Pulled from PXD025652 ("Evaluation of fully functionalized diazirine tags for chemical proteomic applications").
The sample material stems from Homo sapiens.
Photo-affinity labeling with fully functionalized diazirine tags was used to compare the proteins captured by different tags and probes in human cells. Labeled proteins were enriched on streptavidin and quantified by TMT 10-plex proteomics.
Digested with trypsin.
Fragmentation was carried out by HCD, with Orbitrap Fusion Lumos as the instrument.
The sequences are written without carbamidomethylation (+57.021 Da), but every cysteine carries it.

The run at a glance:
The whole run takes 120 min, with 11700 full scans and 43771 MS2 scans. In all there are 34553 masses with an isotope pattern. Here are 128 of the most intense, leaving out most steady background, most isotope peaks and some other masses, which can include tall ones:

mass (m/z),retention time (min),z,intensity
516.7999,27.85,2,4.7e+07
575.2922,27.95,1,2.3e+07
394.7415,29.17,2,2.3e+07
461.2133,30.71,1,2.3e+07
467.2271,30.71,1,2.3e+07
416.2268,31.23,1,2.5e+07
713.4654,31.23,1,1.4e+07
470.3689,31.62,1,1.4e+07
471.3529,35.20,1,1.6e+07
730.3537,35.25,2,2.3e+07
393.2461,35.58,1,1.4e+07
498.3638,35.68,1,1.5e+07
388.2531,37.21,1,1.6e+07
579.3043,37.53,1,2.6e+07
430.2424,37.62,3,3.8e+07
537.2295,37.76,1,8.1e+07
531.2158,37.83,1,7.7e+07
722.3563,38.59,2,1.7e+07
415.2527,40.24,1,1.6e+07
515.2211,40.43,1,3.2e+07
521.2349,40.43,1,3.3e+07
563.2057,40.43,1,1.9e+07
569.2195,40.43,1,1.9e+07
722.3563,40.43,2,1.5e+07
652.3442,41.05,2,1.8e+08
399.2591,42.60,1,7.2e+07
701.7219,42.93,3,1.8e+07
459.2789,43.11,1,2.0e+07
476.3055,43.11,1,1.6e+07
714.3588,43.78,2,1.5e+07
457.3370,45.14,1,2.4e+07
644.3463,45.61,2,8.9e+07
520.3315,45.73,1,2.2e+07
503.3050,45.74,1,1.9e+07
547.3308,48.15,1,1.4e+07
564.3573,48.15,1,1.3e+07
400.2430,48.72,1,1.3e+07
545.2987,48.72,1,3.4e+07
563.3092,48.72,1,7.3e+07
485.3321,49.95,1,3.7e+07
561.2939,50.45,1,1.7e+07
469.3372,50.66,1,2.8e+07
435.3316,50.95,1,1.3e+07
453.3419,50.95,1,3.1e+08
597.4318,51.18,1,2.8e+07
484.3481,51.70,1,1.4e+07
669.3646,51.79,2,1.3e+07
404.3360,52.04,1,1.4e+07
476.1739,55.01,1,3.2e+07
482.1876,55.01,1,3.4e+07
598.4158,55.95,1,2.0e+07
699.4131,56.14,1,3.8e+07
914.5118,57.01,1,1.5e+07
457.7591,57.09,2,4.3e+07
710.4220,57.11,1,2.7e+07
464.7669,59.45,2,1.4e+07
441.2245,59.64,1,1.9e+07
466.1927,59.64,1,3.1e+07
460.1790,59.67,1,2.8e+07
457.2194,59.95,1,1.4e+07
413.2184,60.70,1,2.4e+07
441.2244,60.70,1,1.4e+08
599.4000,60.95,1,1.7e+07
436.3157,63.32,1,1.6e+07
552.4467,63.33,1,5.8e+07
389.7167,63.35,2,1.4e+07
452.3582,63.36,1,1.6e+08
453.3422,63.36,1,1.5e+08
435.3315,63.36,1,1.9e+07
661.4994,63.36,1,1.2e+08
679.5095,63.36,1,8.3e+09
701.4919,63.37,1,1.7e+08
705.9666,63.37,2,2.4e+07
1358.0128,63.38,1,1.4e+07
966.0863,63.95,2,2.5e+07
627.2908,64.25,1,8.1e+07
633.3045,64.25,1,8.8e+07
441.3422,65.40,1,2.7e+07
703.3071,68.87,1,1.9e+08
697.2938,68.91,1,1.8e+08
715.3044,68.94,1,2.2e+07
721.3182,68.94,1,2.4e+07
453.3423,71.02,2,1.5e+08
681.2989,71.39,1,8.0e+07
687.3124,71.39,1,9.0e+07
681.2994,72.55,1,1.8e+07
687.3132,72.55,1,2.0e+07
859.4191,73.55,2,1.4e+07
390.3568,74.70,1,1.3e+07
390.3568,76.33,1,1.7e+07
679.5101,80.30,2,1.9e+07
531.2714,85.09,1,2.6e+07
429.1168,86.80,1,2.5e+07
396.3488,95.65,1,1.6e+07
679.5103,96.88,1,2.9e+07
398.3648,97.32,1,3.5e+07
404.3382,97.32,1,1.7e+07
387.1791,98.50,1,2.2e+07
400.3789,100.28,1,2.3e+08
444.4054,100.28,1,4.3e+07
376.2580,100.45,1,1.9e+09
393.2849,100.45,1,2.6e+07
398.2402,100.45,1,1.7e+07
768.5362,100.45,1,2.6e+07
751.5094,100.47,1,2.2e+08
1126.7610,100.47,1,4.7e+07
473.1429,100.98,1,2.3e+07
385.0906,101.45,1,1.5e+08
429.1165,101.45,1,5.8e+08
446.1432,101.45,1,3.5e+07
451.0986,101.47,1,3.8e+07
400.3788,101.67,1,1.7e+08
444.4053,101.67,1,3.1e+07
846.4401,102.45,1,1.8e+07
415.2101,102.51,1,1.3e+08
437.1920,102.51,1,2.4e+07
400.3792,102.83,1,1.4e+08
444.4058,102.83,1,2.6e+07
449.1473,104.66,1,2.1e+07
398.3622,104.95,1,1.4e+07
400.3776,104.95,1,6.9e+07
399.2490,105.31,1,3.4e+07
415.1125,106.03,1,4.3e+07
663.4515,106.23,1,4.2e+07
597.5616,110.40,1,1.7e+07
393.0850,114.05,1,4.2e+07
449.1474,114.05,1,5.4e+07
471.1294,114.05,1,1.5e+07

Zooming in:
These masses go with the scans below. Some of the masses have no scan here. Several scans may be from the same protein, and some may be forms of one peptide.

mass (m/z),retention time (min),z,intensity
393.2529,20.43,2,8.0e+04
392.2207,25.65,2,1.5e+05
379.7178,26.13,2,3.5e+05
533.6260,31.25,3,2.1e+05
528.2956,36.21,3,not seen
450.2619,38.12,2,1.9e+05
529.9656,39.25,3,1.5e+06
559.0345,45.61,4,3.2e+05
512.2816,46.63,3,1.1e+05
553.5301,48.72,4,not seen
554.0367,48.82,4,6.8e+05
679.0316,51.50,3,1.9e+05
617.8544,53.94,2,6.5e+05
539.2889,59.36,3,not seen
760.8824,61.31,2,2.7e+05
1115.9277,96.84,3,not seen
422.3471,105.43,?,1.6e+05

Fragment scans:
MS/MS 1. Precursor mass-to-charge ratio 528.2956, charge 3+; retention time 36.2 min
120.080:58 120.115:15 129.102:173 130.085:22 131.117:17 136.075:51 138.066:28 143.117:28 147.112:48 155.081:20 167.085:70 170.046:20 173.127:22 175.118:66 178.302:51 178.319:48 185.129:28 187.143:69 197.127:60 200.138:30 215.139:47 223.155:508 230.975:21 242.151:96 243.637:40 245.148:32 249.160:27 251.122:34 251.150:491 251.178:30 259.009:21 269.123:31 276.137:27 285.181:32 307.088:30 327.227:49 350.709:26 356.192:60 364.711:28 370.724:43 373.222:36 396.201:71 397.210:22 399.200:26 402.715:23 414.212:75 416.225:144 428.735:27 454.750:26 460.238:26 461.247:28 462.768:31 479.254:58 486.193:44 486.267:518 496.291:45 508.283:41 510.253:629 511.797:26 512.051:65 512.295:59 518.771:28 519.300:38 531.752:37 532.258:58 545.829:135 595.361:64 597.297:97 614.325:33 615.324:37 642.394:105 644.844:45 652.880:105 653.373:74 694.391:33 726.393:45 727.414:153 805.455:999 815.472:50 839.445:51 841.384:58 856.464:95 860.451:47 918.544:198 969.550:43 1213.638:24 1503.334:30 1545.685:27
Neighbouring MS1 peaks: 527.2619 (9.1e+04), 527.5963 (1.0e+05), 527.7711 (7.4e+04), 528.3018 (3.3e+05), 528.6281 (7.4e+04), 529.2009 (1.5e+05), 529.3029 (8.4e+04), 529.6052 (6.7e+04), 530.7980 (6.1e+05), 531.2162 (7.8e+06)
Assignments: y1 = 147.112 | y5 = 486.267 | y5^2+ = 243.637 | y6 = 614.325 | y7 = 727.414 | b3 = 373.222 | b4^2+ = 251.150 | b5 = 615.324 | b6^2+ = 364.711 | b7 = 856.464 | b7^2+ = 428.735 | b8 = 969.550 | y1-H2O = 129.102 | y1-NH3 = 130.085 | y2-H2O = 200.138 | y6-NH3 = 597.297 | b6-NH3^2+ = 356.192 | b7-NH3 = 839.445 | int(PGN) = 269.123
Best hit: MKLQNLQLQPGNAK (99%)
Source protein: Sterol carrier protein 2 (SCP2, P22307)

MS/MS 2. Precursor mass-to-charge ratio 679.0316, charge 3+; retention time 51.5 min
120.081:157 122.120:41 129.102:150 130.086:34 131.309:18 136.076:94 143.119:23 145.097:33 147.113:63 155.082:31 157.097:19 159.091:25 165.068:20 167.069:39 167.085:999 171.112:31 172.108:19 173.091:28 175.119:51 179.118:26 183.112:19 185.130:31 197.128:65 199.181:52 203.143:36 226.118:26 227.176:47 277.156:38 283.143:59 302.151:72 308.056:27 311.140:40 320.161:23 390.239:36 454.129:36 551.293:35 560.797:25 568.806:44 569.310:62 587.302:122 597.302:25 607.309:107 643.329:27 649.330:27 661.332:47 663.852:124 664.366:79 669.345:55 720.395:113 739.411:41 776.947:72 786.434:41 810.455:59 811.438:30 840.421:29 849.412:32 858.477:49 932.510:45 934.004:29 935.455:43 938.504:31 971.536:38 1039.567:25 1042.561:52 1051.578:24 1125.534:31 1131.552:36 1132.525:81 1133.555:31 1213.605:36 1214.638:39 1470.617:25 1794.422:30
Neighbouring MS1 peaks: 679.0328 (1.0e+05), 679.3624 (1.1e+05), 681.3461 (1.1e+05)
Assignments: y1 = 147.113 | y5 = 587.302 | y7 = 786.434 | y10 = 1042.561 | y12 = 1213.605 | y12^2+ = 607.309 | y13^2+ = 663.852 | y14^2+ = 720.395 | y15^2+ = 776.947 | y16^2+ = 858.477 | b2 = 173.091 | b3 = 320.161 | y1-H2O = 129.102 | y1-NH3 = 130.086 | b2-H2O = 155.082 | b3-H2O = 302.151 | a2 = 145.097 | int(YLL) = 390.239 | F immonium = 120.081 | Y immonium = 136.076
Best hit: ATFYLLIGNANAAKPDLDK (99%)
Source protein: Mitochondrial import receptor subunit TOM70 (TOMM70, O94826)

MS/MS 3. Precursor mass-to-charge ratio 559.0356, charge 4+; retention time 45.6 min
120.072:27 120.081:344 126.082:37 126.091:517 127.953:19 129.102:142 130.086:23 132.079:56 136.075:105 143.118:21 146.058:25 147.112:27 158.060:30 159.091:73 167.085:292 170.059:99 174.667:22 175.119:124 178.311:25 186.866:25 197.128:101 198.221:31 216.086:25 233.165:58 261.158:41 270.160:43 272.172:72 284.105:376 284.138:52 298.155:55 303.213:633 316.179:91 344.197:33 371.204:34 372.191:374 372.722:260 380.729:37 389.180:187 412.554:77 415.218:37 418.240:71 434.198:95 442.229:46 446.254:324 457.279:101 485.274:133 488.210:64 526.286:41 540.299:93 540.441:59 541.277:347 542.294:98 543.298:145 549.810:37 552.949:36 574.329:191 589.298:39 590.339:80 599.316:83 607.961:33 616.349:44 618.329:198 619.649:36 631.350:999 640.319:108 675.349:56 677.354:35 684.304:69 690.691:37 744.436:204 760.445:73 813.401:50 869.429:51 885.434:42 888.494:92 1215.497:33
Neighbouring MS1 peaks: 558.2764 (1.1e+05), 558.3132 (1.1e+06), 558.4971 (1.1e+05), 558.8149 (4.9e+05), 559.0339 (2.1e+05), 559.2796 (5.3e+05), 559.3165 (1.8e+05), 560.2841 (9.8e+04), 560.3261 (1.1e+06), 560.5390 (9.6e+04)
Assignments: y1 = 175.119 | y2 = 272.172 | y4 = 590.339 | y6 = 760.445 | y6^2+ = 380.729 | y7 = 888.494 | y8^2+ = 526.286 | y10^2+ = 618.329 | y10^3+ = 412.554 | y11^2+ = 675.349 | y16^3+ = 640.319 | b2-NH3 = 298.155 | Y immonium = 136.075 | W immonium = 159.091
Best hit: WKPPM(ox)IDNPSYQGIW(kyn)KPR (40%)
Source protein: Calnexin (CANX, P27824), if the peptide is right

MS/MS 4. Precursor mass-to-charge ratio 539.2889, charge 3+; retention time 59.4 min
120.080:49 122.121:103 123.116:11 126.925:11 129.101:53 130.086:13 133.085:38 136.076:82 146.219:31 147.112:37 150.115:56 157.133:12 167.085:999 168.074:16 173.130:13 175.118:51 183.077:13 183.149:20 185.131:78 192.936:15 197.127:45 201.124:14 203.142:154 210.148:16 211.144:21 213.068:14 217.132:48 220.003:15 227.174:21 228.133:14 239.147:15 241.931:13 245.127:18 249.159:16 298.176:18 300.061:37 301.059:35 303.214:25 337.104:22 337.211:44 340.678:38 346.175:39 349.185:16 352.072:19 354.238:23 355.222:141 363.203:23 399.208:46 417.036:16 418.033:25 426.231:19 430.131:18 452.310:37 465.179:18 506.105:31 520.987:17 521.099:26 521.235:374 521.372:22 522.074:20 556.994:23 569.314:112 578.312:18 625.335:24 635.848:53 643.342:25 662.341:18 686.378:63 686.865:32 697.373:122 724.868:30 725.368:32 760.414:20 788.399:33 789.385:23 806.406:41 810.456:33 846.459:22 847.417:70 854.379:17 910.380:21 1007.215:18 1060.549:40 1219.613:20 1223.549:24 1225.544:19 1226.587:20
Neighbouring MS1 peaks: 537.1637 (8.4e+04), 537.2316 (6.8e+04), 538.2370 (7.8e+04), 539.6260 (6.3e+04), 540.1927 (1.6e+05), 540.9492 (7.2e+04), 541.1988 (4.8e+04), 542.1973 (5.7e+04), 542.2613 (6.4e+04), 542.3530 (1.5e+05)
Assignments: y1 = 175.118 | y3 = 399.208 | y5 = 569.314 | y6 = 697.373 | y7 = 810.456 | y9 = 1060.549 | y11^2+ = 635.848 | b2 = 245.127 | b3 = 346.175 | b6 = 643.342 | b7 = 806.406 | y6-NH3^2+ = 340.678 | y10-H2O^2+ = 578.312 | b6-H2O = 625.335 | b7-H2O = 788.399 | a2 = 217.132 | int(PLS) = 298.176 | F immonium = 120.080 | Y immonium = 136.076
Best hit: PFTPLSYIQGLSHR (99%)
Source protein: Calcium load-activated calcium channel (TMCO1, Q9UM00)

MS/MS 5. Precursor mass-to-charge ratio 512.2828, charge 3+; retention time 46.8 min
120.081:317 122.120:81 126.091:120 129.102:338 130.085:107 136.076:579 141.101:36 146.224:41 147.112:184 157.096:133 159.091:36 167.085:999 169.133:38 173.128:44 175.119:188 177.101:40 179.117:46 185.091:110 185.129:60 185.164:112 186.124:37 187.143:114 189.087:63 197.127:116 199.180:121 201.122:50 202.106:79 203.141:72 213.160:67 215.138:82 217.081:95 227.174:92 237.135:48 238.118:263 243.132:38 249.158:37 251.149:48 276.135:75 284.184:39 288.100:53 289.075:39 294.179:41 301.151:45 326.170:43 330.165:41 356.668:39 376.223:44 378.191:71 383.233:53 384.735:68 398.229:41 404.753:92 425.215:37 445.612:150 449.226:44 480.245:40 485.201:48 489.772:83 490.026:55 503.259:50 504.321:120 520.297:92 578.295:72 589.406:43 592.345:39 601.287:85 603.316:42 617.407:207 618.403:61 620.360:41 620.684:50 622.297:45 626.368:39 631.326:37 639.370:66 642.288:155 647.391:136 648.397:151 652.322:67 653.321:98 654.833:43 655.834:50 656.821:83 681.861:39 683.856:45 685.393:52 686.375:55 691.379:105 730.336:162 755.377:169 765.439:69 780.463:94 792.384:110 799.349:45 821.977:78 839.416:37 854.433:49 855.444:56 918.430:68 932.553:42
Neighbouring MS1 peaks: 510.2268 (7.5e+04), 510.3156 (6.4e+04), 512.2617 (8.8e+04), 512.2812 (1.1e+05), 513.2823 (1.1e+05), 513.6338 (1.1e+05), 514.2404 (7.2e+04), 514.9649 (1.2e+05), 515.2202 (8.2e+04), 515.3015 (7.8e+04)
Assignments: y1 = 147.112 | y5 = 642.288 | y6 = 755.377 | y6^2+ = 378.191 | y7 = 918.430 | b4 = 504.321 | b5 = 617.407 | b6 = 780.463 | y1-H2O = 129.102 | y1-NH3 = 130.085 | y2-NH3 = 201.122 | y5-CH4SO = 578.295 | y6-CH4SO = 691.379 | y7-CH4SO = 854.433 | a5 = 589.406 | Y immonium = 136.076
Best hit: KLVYLYLM(ox)NYAK (90%)
Source protein: AP-1 complex subunit beta-1 (AP1B1, Q10567) (or a close relative)

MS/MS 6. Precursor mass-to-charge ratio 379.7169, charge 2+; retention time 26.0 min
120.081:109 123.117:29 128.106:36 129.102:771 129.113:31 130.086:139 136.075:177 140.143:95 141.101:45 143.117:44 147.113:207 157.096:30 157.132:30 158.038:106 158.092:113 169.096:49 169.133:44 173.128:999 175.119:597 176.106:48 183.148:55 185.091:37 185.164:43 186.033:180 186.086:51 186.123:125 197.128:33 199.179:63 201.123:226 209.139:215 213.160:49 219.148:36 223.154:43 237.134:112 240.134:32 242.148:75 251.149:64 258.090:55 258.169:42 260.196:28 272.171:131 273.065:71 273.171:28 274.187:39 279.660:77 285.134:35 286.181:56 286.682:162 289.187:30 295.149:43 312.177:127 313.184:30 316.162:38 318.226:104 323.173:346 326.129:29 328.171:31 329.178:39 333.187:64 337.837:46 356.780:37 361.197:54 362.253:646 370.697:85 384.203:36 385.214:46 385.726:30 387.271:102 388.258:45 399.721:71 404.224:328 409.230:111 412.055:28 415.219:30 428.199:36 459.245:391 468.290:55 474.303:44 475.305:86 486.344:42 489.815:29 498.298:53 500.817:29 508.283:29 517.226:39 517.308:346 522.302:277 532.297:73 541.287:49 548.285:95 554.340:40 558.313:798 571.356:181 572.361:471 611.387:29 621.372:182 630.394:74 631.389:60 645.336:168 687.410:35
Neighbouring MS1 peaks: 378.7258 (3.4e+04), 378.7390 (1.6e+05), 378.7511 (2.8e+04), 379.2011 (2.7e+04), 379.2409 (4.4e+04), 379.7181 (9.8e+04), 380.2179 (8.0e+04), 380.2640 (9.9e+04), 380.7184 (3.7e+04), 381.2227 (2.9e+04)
Assignments: y1 = 147.113 | y3 = 289.187 | y4 = 388.258 | y5 = 548.285 | y6 = 645.336 | y6^2+ = 323.173 | y1-H2O = 129.102 | y1-NH3 = 130.086 | y2-NH3 = 201.123 | a2 = 183.148
Best hit: LPCVAAK (90%)
Source protein: Citrate synthase, mitochondrial (CS, O75390)

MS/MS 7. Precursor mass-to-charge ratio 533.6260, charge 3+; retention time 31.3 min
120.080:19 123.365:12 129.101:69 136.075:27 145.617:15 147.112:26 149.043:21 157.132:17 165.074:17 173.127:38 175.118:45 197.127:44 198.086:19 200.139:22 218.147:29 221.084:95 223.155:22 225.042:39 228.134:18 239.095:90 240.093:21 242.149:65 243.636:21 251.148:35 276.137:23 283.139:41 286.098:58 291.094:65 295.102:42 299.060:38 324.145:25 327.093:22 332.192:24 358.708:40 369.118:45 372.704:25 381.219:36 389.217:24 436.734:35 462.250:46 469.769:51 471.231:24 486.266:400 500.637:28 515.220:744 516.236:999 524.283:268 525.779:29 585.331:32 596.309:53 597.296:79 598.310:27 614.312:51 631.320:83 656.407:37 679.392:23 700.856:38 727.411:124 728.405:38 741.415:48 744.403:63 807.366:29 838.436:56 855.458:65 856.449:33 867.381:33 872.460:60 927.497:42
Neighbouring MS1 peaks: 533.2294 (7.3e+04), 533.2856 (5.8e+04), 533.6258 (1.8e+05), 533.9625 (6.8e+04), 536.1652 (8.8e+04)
Compared with scan 1, the neutral mass is about 15.99 Da heavier. Recurring here: scan 1's y1, y5, y5^2+, y6 and y7. Shifted by that mass, divided by the ion's charge: scan 1's b3 to 389.217, b5 to 631.320, b6^2+ to 372.704, b7 to 872.460, b7^2+ to 436.734.
Assignments: y1 = 147.112 | y2 = 218.147 | y3 = 332.192 | y5 = 486.266 | y5^2+ = 243.636 | y6 = 614.312 | y7 = 727.411 | y8 = 855.458 | b2 = 276.137 | b3 = 389.217 | b5 = 631.320 | b6 = 744.403 | b6^2+ = 372.704 | b7 = 872.460 | b7^2+ = 436.734 | y1-H2O = 129.101 | y2-H2O = 200.139 | y6-NH3 = 597.296 | y8-NH3 = 838.436 | int(QPG) = 283.139
Best hit: M(ox)KLQNLQLQPGNAK (99%)
Source protein: Sterol carrier protein 2 (SCP2, P22307)

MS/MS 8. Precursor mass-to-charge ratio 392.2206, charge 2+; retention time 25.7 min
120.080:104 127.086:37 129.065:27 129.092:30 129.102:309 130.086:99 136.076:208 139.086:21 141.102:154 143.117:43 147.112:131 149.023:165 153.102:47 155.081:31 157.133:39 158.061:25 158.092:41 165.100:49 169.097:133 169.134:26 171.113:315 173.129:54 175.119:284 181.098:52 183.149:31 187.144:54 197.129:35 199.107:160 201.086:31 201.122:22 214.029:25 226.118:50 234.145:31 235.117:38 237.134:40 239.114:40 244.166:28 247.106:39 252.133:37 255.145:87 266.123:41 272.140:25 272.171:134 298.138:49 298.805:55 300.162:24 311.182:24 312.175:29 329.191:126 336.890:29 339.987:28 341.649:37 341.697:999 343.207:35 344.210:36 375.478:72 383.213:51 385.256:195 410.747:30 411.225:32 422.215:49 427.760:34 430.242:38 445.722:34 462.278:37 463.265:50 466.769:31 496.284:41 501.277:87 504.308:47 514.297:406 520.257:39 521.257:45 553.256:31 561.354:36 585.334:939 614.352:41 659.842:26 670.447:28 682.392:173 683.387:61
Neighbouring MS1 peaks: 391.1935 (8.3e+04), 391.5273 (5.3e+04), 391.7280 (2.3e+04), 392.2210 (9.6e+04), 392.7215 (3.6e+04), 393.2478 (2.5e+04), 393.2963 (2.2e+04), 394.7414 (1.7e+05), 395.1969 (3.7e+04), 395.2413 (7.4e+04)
Assignments: y1 = 175.119 | y2 = 272.171 | y3 = 385.256 | y4 = 514.297 | y5 = 585.334 | y6 = 682.392 | y6^2+ = 341.697 | b2 = 199.107 | y1-NH3 = 158.092 | y2-NH3 = 255.145 | y4-H2O = 496.284 | b2-H2O = 181.098 | b3-H2O = 252.133 | a2 = 171.113 | prec-H2O^2+ = 383.213 | int(PA-CO) = 141.102 | int(PA) = 169.097 | int(AE) = 201.086 | int(PAE) = 298.138 | int(PAEI) = 411.225
Best hit: TPAEIPR (99%)
Source protein: ATP synthase F(0) complex subunit g, mitochondrial (ATP5MG, O75964) (or a close relative)

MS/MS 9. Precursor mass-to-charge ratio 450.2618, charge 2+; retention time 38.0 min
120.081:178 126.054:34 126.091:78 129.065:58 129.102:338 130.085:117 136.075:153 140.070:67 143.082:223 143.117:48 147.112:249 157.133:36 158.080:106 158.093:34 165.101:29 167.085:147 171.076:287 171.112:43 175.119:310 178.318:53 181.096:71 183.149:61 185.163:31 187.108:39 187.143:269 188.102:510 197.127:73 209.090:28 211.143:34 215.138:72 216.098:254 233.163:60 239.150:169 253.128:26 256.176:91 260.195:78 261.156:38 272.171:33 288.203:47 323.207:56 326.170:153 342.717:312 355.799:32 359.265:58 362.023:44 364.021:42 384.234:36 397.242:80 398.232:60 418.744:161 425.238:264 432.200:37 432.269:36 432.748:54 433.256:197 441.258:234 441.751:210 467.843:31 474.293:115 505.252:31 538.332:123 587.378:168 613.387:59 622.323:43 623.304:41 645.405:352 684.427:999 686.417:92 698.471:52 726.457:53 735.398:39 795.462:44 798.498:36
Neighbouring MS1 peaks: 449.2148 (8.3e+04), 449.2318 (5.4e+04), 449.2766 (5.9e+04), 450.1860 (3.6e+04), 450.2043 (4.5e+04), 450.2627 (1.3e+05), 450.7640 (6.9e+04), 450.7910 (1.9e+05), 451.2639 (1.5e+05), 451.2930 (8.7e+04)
Assignments: y1 = 147.112 | y2 = 260.195 | y3 = 359.265 | y4 = 474.293 | y5 = 587.378 | y6 = 684.427 | y6^2+ = 342.717 | b2 = 216.098 | y1-H2O = 129.102 | y1-NH3 = 130.085 | y7-H2O^2+ = 384.234 | b6-H2O = 622.323 | b6-NH3 = 623.304 | b7-H2O = 735.398 | a2 = 188.102 | prec-H2O^2+ = 441.258 | prec-NH3^2+ = 441.751 | int(PLD) = 326.170 | int(PLDV) = 425.238
Best hit: NTPLDVIK (99%)
Source protein: Tricarboxylate transport protein, mitochondrial (SLC25A1, P53007)

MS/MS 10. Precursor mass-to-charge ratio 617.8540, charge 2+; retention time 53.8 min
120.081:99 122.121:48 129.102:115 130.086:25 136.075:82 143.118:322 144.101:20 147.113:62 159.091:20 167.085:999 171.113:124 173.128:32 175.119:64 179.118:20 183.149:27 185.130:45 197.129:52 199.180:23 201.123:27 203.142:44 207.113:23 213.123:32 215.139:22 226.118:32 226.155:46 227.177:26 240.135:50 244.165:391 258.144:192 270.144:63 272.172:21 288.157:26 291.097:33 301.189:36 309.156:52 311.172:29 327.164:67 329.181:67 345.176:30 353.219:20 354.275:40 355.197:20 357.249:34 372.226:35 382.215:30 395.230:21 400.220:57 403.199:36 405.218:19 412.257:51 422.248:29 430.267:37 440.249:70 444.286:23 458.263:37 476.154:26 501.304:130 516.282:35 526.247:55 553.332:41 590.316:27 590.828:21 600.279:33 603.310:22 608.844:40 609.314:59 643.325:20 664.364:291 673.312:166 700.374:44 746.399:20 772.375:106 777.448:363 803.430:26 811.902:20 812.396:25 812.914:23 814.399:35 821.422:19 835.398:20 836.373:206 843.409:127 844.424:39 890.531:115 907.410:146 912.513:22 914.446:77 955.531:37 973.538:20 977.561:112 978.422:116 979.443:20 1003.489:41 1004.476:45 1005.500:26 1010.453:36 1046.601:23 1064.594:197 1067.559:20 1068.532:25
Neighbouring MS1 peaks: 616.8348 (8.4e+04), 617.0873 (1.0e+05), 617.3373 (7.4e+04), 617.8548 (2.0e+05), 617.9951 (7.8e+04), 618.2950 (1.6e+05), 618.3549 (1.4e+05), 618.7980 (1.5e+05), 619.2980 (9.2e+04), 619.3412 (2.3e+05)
Assignments: y1 = 147.113 | y2 = 244.165 | y3 = 357.249 | y4 = 444.286 | y5 = 501.304 | y6 = 664.364 | y7 = 777.448 | y8 = 890.531 | y9 = 977.561 | y10 = 1064.594 | b2 = 171.113 | b3 = 258.144 | b4 = 345.176 | b5 = 458.263 | y1-H2O = 129.102 | y1-NH3 = 130.086 | y2-H2O = 226.155 | b3-H2O = 240.135 | b4-H2O = 327.164 | b5-H2O = 440.249 | b6-H2O = 553.332 | b10-H2O = 973.538 | a2 = 143.118 | a5 = 430.267 | prec-H2O^2+ = 608.844 | int(LSS-H2O) = 270.144 | int(LSS) = 288.157 | int(GSIP) = 355.197 | Y immonium = 136.075
Best hit: GLSSLLYGSIPK (99%)
Source protein: Tricarboxylate transport protein, mitochondrial (SLC25A1, P53007)
Likely co-fragmented peptide: SGLAAYFFM(ox)GR, charge 2, m/z 618.30; its peaks: y1 = 175.119 | b4 = 329.181 | b5 = 400.220 | y4 = 526.247 | y5 = 673.312 | y6 = 836.373 | y7 = 907.410

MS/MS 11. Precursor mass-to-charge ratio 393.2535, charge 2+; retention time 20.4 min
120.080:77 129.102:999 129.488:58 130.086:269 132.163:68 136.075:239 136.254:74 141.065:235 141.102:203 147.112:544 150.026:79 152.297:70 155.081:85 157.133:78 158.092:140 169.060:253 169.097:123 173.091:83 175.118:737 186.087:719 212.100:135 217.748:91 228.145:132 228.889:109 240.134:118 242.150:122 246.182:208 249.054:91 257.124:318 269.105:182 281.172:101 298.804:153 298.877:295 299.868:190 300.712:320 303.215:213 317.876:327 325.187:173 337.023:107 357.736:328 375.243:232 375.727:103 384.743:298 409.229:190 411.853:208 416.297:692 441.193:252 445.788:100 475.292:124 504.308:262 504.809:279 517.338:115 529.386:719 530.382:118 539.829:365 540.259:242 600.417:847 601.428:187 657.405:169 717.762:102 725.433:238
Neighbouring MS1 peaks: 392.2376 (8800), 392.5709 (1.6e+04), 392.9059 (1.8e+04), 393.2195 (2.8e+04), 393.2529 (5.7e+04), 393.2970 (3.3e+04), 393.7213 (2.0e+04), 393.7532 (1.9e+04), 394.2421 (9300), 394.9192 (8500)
Assignments: y1 = 175.118 | y2 = 303.215 | y3 = 416.297 | y4 = 529.386 | y5 = 600.417 | y5^2+ = 300.712 | y6^2+ = 357.736 | b2 = 186.087 | b3 = 257.124 | b2-NH3 = 169.060 | a2 = 158.092 | prec-NH3^2+ = 384.743
Best hit: ANALIKR (99%)
Source protein: Mitochondrial import receptor subunit TOM70 (TOMM70, O94826)

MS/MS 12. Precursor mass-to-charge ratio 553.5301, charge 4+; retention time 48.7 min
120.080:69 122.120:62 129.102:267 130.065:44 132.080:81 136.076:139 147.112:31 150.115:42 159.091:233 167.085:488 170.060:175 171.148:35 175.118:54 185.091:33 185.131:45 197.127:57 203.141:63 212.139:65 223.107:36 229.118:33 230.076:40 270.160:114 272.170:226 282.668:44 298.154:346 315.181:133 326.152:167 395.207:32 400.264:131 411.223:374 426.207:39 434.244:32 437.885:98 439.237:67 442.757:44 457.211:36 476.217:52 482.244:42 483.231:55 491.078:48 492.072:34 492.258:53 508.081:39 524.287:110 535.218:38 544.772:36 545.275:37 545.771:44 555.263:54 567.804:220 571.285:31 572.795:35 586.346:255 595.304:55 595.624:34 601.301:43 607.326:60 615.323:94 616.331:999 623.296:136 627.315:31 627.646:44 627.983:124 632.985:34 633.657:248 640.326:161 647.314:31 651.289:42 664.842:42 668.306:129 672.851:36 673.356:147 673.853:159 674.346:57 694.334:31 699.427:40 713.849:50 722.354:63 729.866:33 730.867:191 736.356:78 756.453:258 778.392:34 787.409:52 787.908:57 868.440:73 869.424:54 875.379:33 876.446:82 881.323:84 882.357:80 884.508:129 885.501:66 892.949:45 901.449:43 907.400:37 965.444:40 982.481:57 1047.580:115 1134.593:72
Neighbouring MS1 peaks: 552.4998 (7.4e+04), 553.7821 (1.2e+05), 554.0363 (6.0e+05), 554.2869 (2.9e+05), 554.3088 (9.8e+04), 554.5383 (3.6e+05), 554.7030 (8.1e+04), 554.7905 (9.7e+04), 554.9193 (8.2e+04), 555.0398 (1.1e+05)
Assignments: no ion series assigned
Best hit: no peptide assigned

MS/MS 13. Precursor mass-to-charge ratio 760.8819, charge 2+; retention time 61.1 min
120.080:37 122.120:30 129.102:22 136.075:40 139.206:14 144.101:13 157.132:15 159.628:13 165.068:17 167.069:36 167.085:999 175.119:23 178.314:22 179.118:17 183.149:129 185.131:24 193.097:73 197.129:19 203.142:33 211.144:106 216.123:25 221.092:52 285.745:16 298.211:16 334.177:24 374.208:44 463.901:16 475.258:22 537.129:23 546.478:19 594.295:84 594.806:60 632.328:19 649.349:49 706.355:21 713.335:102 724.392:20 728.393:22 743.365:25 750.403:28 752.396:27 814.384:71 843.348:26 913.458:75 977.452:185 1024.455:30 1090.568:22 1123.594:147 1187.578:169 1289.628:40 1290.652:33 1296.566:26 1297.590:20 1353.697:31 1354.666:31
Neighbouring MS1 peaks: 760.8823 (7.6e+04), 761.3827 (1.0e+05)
Assignments: y1 = 175.119 | y5 = 713.335 | y6 = 814.384 | y7 = 977.452 | y9 = 1187.578 | y9^2+ = 594.295 | b2 = 221.092 | b3 = 334.177 | y7-CH4SO = 913.458 | y9-CH4SO = 1123.594 | a2 = 193.097 | int(YIP) = 374.208 | F immonium = 120.080 | Y immonium = 136.075
Best hit: GYIPIYTPFFM(ox)R (99%)
Source protein: Serine--tRNA ligase, cytoplasmic (SARS1, P49591)

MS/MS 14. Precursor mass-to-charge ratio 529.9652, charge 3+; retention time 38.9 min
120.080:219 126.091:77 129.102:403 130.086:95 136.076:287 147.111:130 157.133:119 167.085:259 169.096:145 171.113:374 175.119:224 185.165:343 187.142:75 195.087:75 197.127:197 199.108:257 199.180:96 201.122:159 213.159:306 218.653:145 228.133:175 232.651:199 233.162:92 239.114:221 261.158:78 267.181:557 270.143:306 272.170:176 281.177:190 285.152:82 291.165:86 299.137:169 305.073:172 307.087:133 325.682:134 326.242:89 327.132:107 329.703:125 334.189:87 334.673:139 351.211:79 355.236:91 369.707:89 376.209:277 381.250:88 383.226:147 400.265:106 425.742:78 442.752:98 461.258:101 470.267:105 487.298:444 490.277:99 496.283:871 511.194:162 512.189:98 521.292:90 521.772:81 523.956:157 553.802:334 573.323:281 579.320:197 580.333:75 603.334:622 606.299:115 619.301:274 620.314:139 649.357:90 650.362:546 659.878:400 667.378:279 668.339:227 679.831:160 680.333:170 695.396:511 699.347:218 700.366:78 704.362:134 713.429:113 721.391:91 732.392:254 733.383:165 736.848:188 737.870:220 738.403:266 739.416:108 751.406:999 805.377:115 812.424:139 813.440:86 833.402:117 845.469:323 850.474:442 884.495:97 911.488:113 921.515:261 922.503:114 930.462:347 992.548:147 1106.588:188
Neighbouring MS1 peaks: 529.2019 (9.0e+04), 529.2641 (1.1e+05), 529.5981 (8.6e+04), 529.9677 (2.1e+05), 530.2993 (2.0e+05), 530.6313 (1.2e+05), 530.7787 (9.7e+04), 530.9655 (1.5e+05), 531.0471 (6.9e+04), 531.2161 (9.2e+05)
Assignments: y1 = 175.119 | y2 = 272.170 | y3 = 400.265 | y4 = 487.298 | y5 = 650.362 | y5^2+ = 325.682 | y6 = 751.406 | y6^2+ = 376.209 | y7 = 850.474 | y7^2+ = 425.742 | y8 = 921.515 | y8^2+ = 461.258 | y9 = 992.548 | y10 = 1106.588 | y10^2+ = 553.802 | y11^2+ = 603.334 | y12^2+ = 659.878 | y13^2+ = 695.396 | y14^3+ = 496.283 | b2 = 199.108 | b3 = 270.143 | b4 = 383.226 | b7 = 667.378 | b8 = 738.403 | y4-NH3 = 470.267 | b6-NH3 = 579.320 | b7-H2O = 649.357 | b8-NH3 = 721.391 | a2 = 171.113 | a4 = 355.236 | prec-H2O^3+ = 523.956 | int(PA) = 169.096 | int(LV-CO) = 185.165 | int(VT) = 201.122 | int(LV) = 213.159 | int(PALV) = 381.250 | Y immonium = 136.076
Best hit: TPALVNAAVTYSKPR (99%)
Source protein: ATP synthase F(0) complex subunit g, mitochondrial (ATP5MG, O75964)

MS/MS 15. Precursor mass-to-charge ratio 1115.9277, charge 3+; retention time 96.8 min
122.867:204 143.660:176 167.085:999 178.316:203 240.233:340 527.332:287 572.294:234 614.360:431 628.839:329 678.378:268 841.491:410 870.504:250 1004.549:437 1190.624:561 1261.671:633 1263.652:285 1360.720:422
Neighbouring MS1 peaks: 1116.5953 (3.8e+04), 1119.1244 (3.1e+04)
Assignments: y5 = 527.332 | y6 = 614.360 | y8 = 841.491 | y9 = 1004.549 | y10 = 1190.624 | y11 = 1261.671 | y12 = 1360.720
Best hit: QM(ox)GWALVDLLLVSGAAAATTVAWYQVSPLAAR (60%)
Source protein: Translocator protein (TSPO, P30536), if the peptide is right

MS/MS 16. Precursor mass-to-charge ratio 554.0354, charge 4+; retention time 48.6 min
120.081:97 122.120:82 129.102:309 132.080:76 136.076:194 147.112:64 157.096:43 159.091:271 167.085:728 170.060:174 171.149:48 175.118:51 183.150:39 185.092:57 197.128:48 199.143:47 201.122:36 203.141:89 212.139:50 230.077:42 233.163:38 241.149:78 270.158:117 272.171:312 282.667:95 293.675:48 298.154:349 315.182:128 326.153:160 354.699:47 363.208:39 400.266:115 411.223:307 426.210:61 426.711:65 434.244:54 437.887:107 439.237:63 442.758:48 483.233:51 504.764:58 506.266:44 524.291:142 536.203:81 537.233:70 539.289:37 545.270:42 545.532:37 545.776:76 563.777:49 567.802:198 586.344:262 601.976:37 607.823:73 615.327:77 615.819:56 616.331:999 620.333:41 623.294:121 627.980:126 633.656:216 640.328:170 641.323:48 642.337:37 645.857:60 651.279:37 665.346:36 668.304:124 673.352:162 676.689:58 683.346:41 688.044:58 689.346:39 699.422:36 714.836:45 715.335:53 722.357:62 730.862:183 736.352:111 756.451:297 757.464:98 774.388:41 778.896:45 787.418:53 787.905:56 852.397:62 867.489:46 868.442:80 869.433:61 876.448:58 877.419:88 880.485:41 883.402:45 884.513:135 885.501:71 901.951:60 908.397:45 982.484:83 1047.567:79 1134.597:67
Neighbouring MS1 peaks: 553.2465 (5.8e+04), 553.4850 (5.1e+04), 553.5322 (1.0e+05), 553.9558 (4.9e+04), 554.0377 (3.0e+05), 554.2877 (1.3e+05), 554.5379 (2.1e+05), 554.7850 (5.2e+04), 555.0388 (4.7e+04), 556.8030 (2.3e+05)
Assignments: y1 = 175.118 | y2 = 272.171 | y3 = 400.266 | y4 = 586.344 | y4^2+ = 293.675 | y5 = 699.422 | y6 = 756.451 | y7 = 884.513 | y7^2+ = 442.758 | y8 = 1047.567 | y8^2+ = 524.291 | y9 = 1134.597 | y9^2+ = 567.802 | y10^2+ = 616.331 | y10^3+ = 411.223 | y11^2+ = 673.352 | y12^2+ = 730.862 | y13^2+ = 787.418 | y16^3+ = 633.656 | b2 = 315.182 | b5 = 640.328 | b7 = 868.442 | b8 = 982.484 | y7-NH3 = 867.489 | y7-NH3^2+ = 434.244 | y10-NH3^2+ = 607.823 | y12-NH3^2+ = 722.357 | y13-NH3^2+ = 778.896 | b2-NH3 = 298.154 | b5-NH3 = 623.294 | b7-NH3^2+ = 426.210 | b8-NH3^2+ = 483.233 | int(PS-CO) = 157.096 | int(PS) = 185.092 | int(DN) = 230.077 | int(PPM) = 326.153 | int(PPMI) = 439.237 | int(PPMIDN) = 668.304 | Y immonium = 136.076 | W immonium = 159.091 | b7-NH3^2+ 13C = 426.711
Best hit: WKPPMIDNPSYQGIWKPR (99%)
Source protein: Calnexin (CANX, P27824)

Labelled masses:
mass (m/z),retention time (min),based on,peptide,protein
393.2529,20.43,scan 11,ANALIKR,TOMM70
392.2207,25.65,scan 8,TPAEIPR,ATP5MG (or a close relative)
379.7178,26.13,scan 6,LPCVAAK,CS
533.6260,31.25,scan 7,M(ox)KLQNLQLQPGNAK,SCP2
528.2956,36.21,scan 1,MKLQNLQLQPGNAK,SCP2
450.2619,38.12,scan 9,NTPLDVIK,SLC25A1
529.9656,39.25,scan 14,TPALVNAAVTYSKPR,ATP5MG
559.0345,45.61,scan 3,WKPPM(ox)IDNPSYQGIW(kyn)KPR (only a guess),"CANX, if the peptide is right"
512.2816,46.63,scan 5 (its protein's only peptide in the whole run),KLVYLYLM(ox)NYAK,AP1B1 (or a close relative) (rests on one peptide)
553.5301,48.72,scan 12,no label,-
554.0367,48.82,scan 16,WKPPMIDNPSYQGIWKPR,CANX
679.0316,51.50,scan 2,ATFYLLIGNANAAKPDLDK,TOMM70
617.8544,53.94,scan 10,GLSSLLYGSIPK,SLC25A1
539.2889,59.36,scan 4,PFTPLSYIQGLSHR,TMCO1
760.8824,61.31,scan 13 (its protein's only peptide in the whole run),GYIPIYTPFFM(ox)R,SARS1 (rests on one peptide)
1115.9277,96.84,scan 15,QM(ox)GWALVDLLLVSGAAAATTVAWYQVSPLAAR (uncertain),"TSPO, if the peptide is right"
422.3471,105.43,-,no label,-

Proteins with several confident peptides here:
- Scans 2 and 11: 2 peptides of Mitochondrial import receptor subunit TOM70 (TOMM70, O94826). These scans cover residues 336-354 and 367-373 of its 608 residues.
- Scans 8 and 14: 2 peptides of ATP synthase F(0) complex subunit g, mitochondrial (ATP5MG, O75964). These scans cover residues 12-26 and 42-48 of its 103 residues. 1 of the peptides could also come from a close relative.
- Scans 9 and 10: 2 peptides of Tricarboxylate transport protein, mitochondrial (SLC25A1, P53007). These scans cover residues 86-97 and 238-245 of its 311 residues.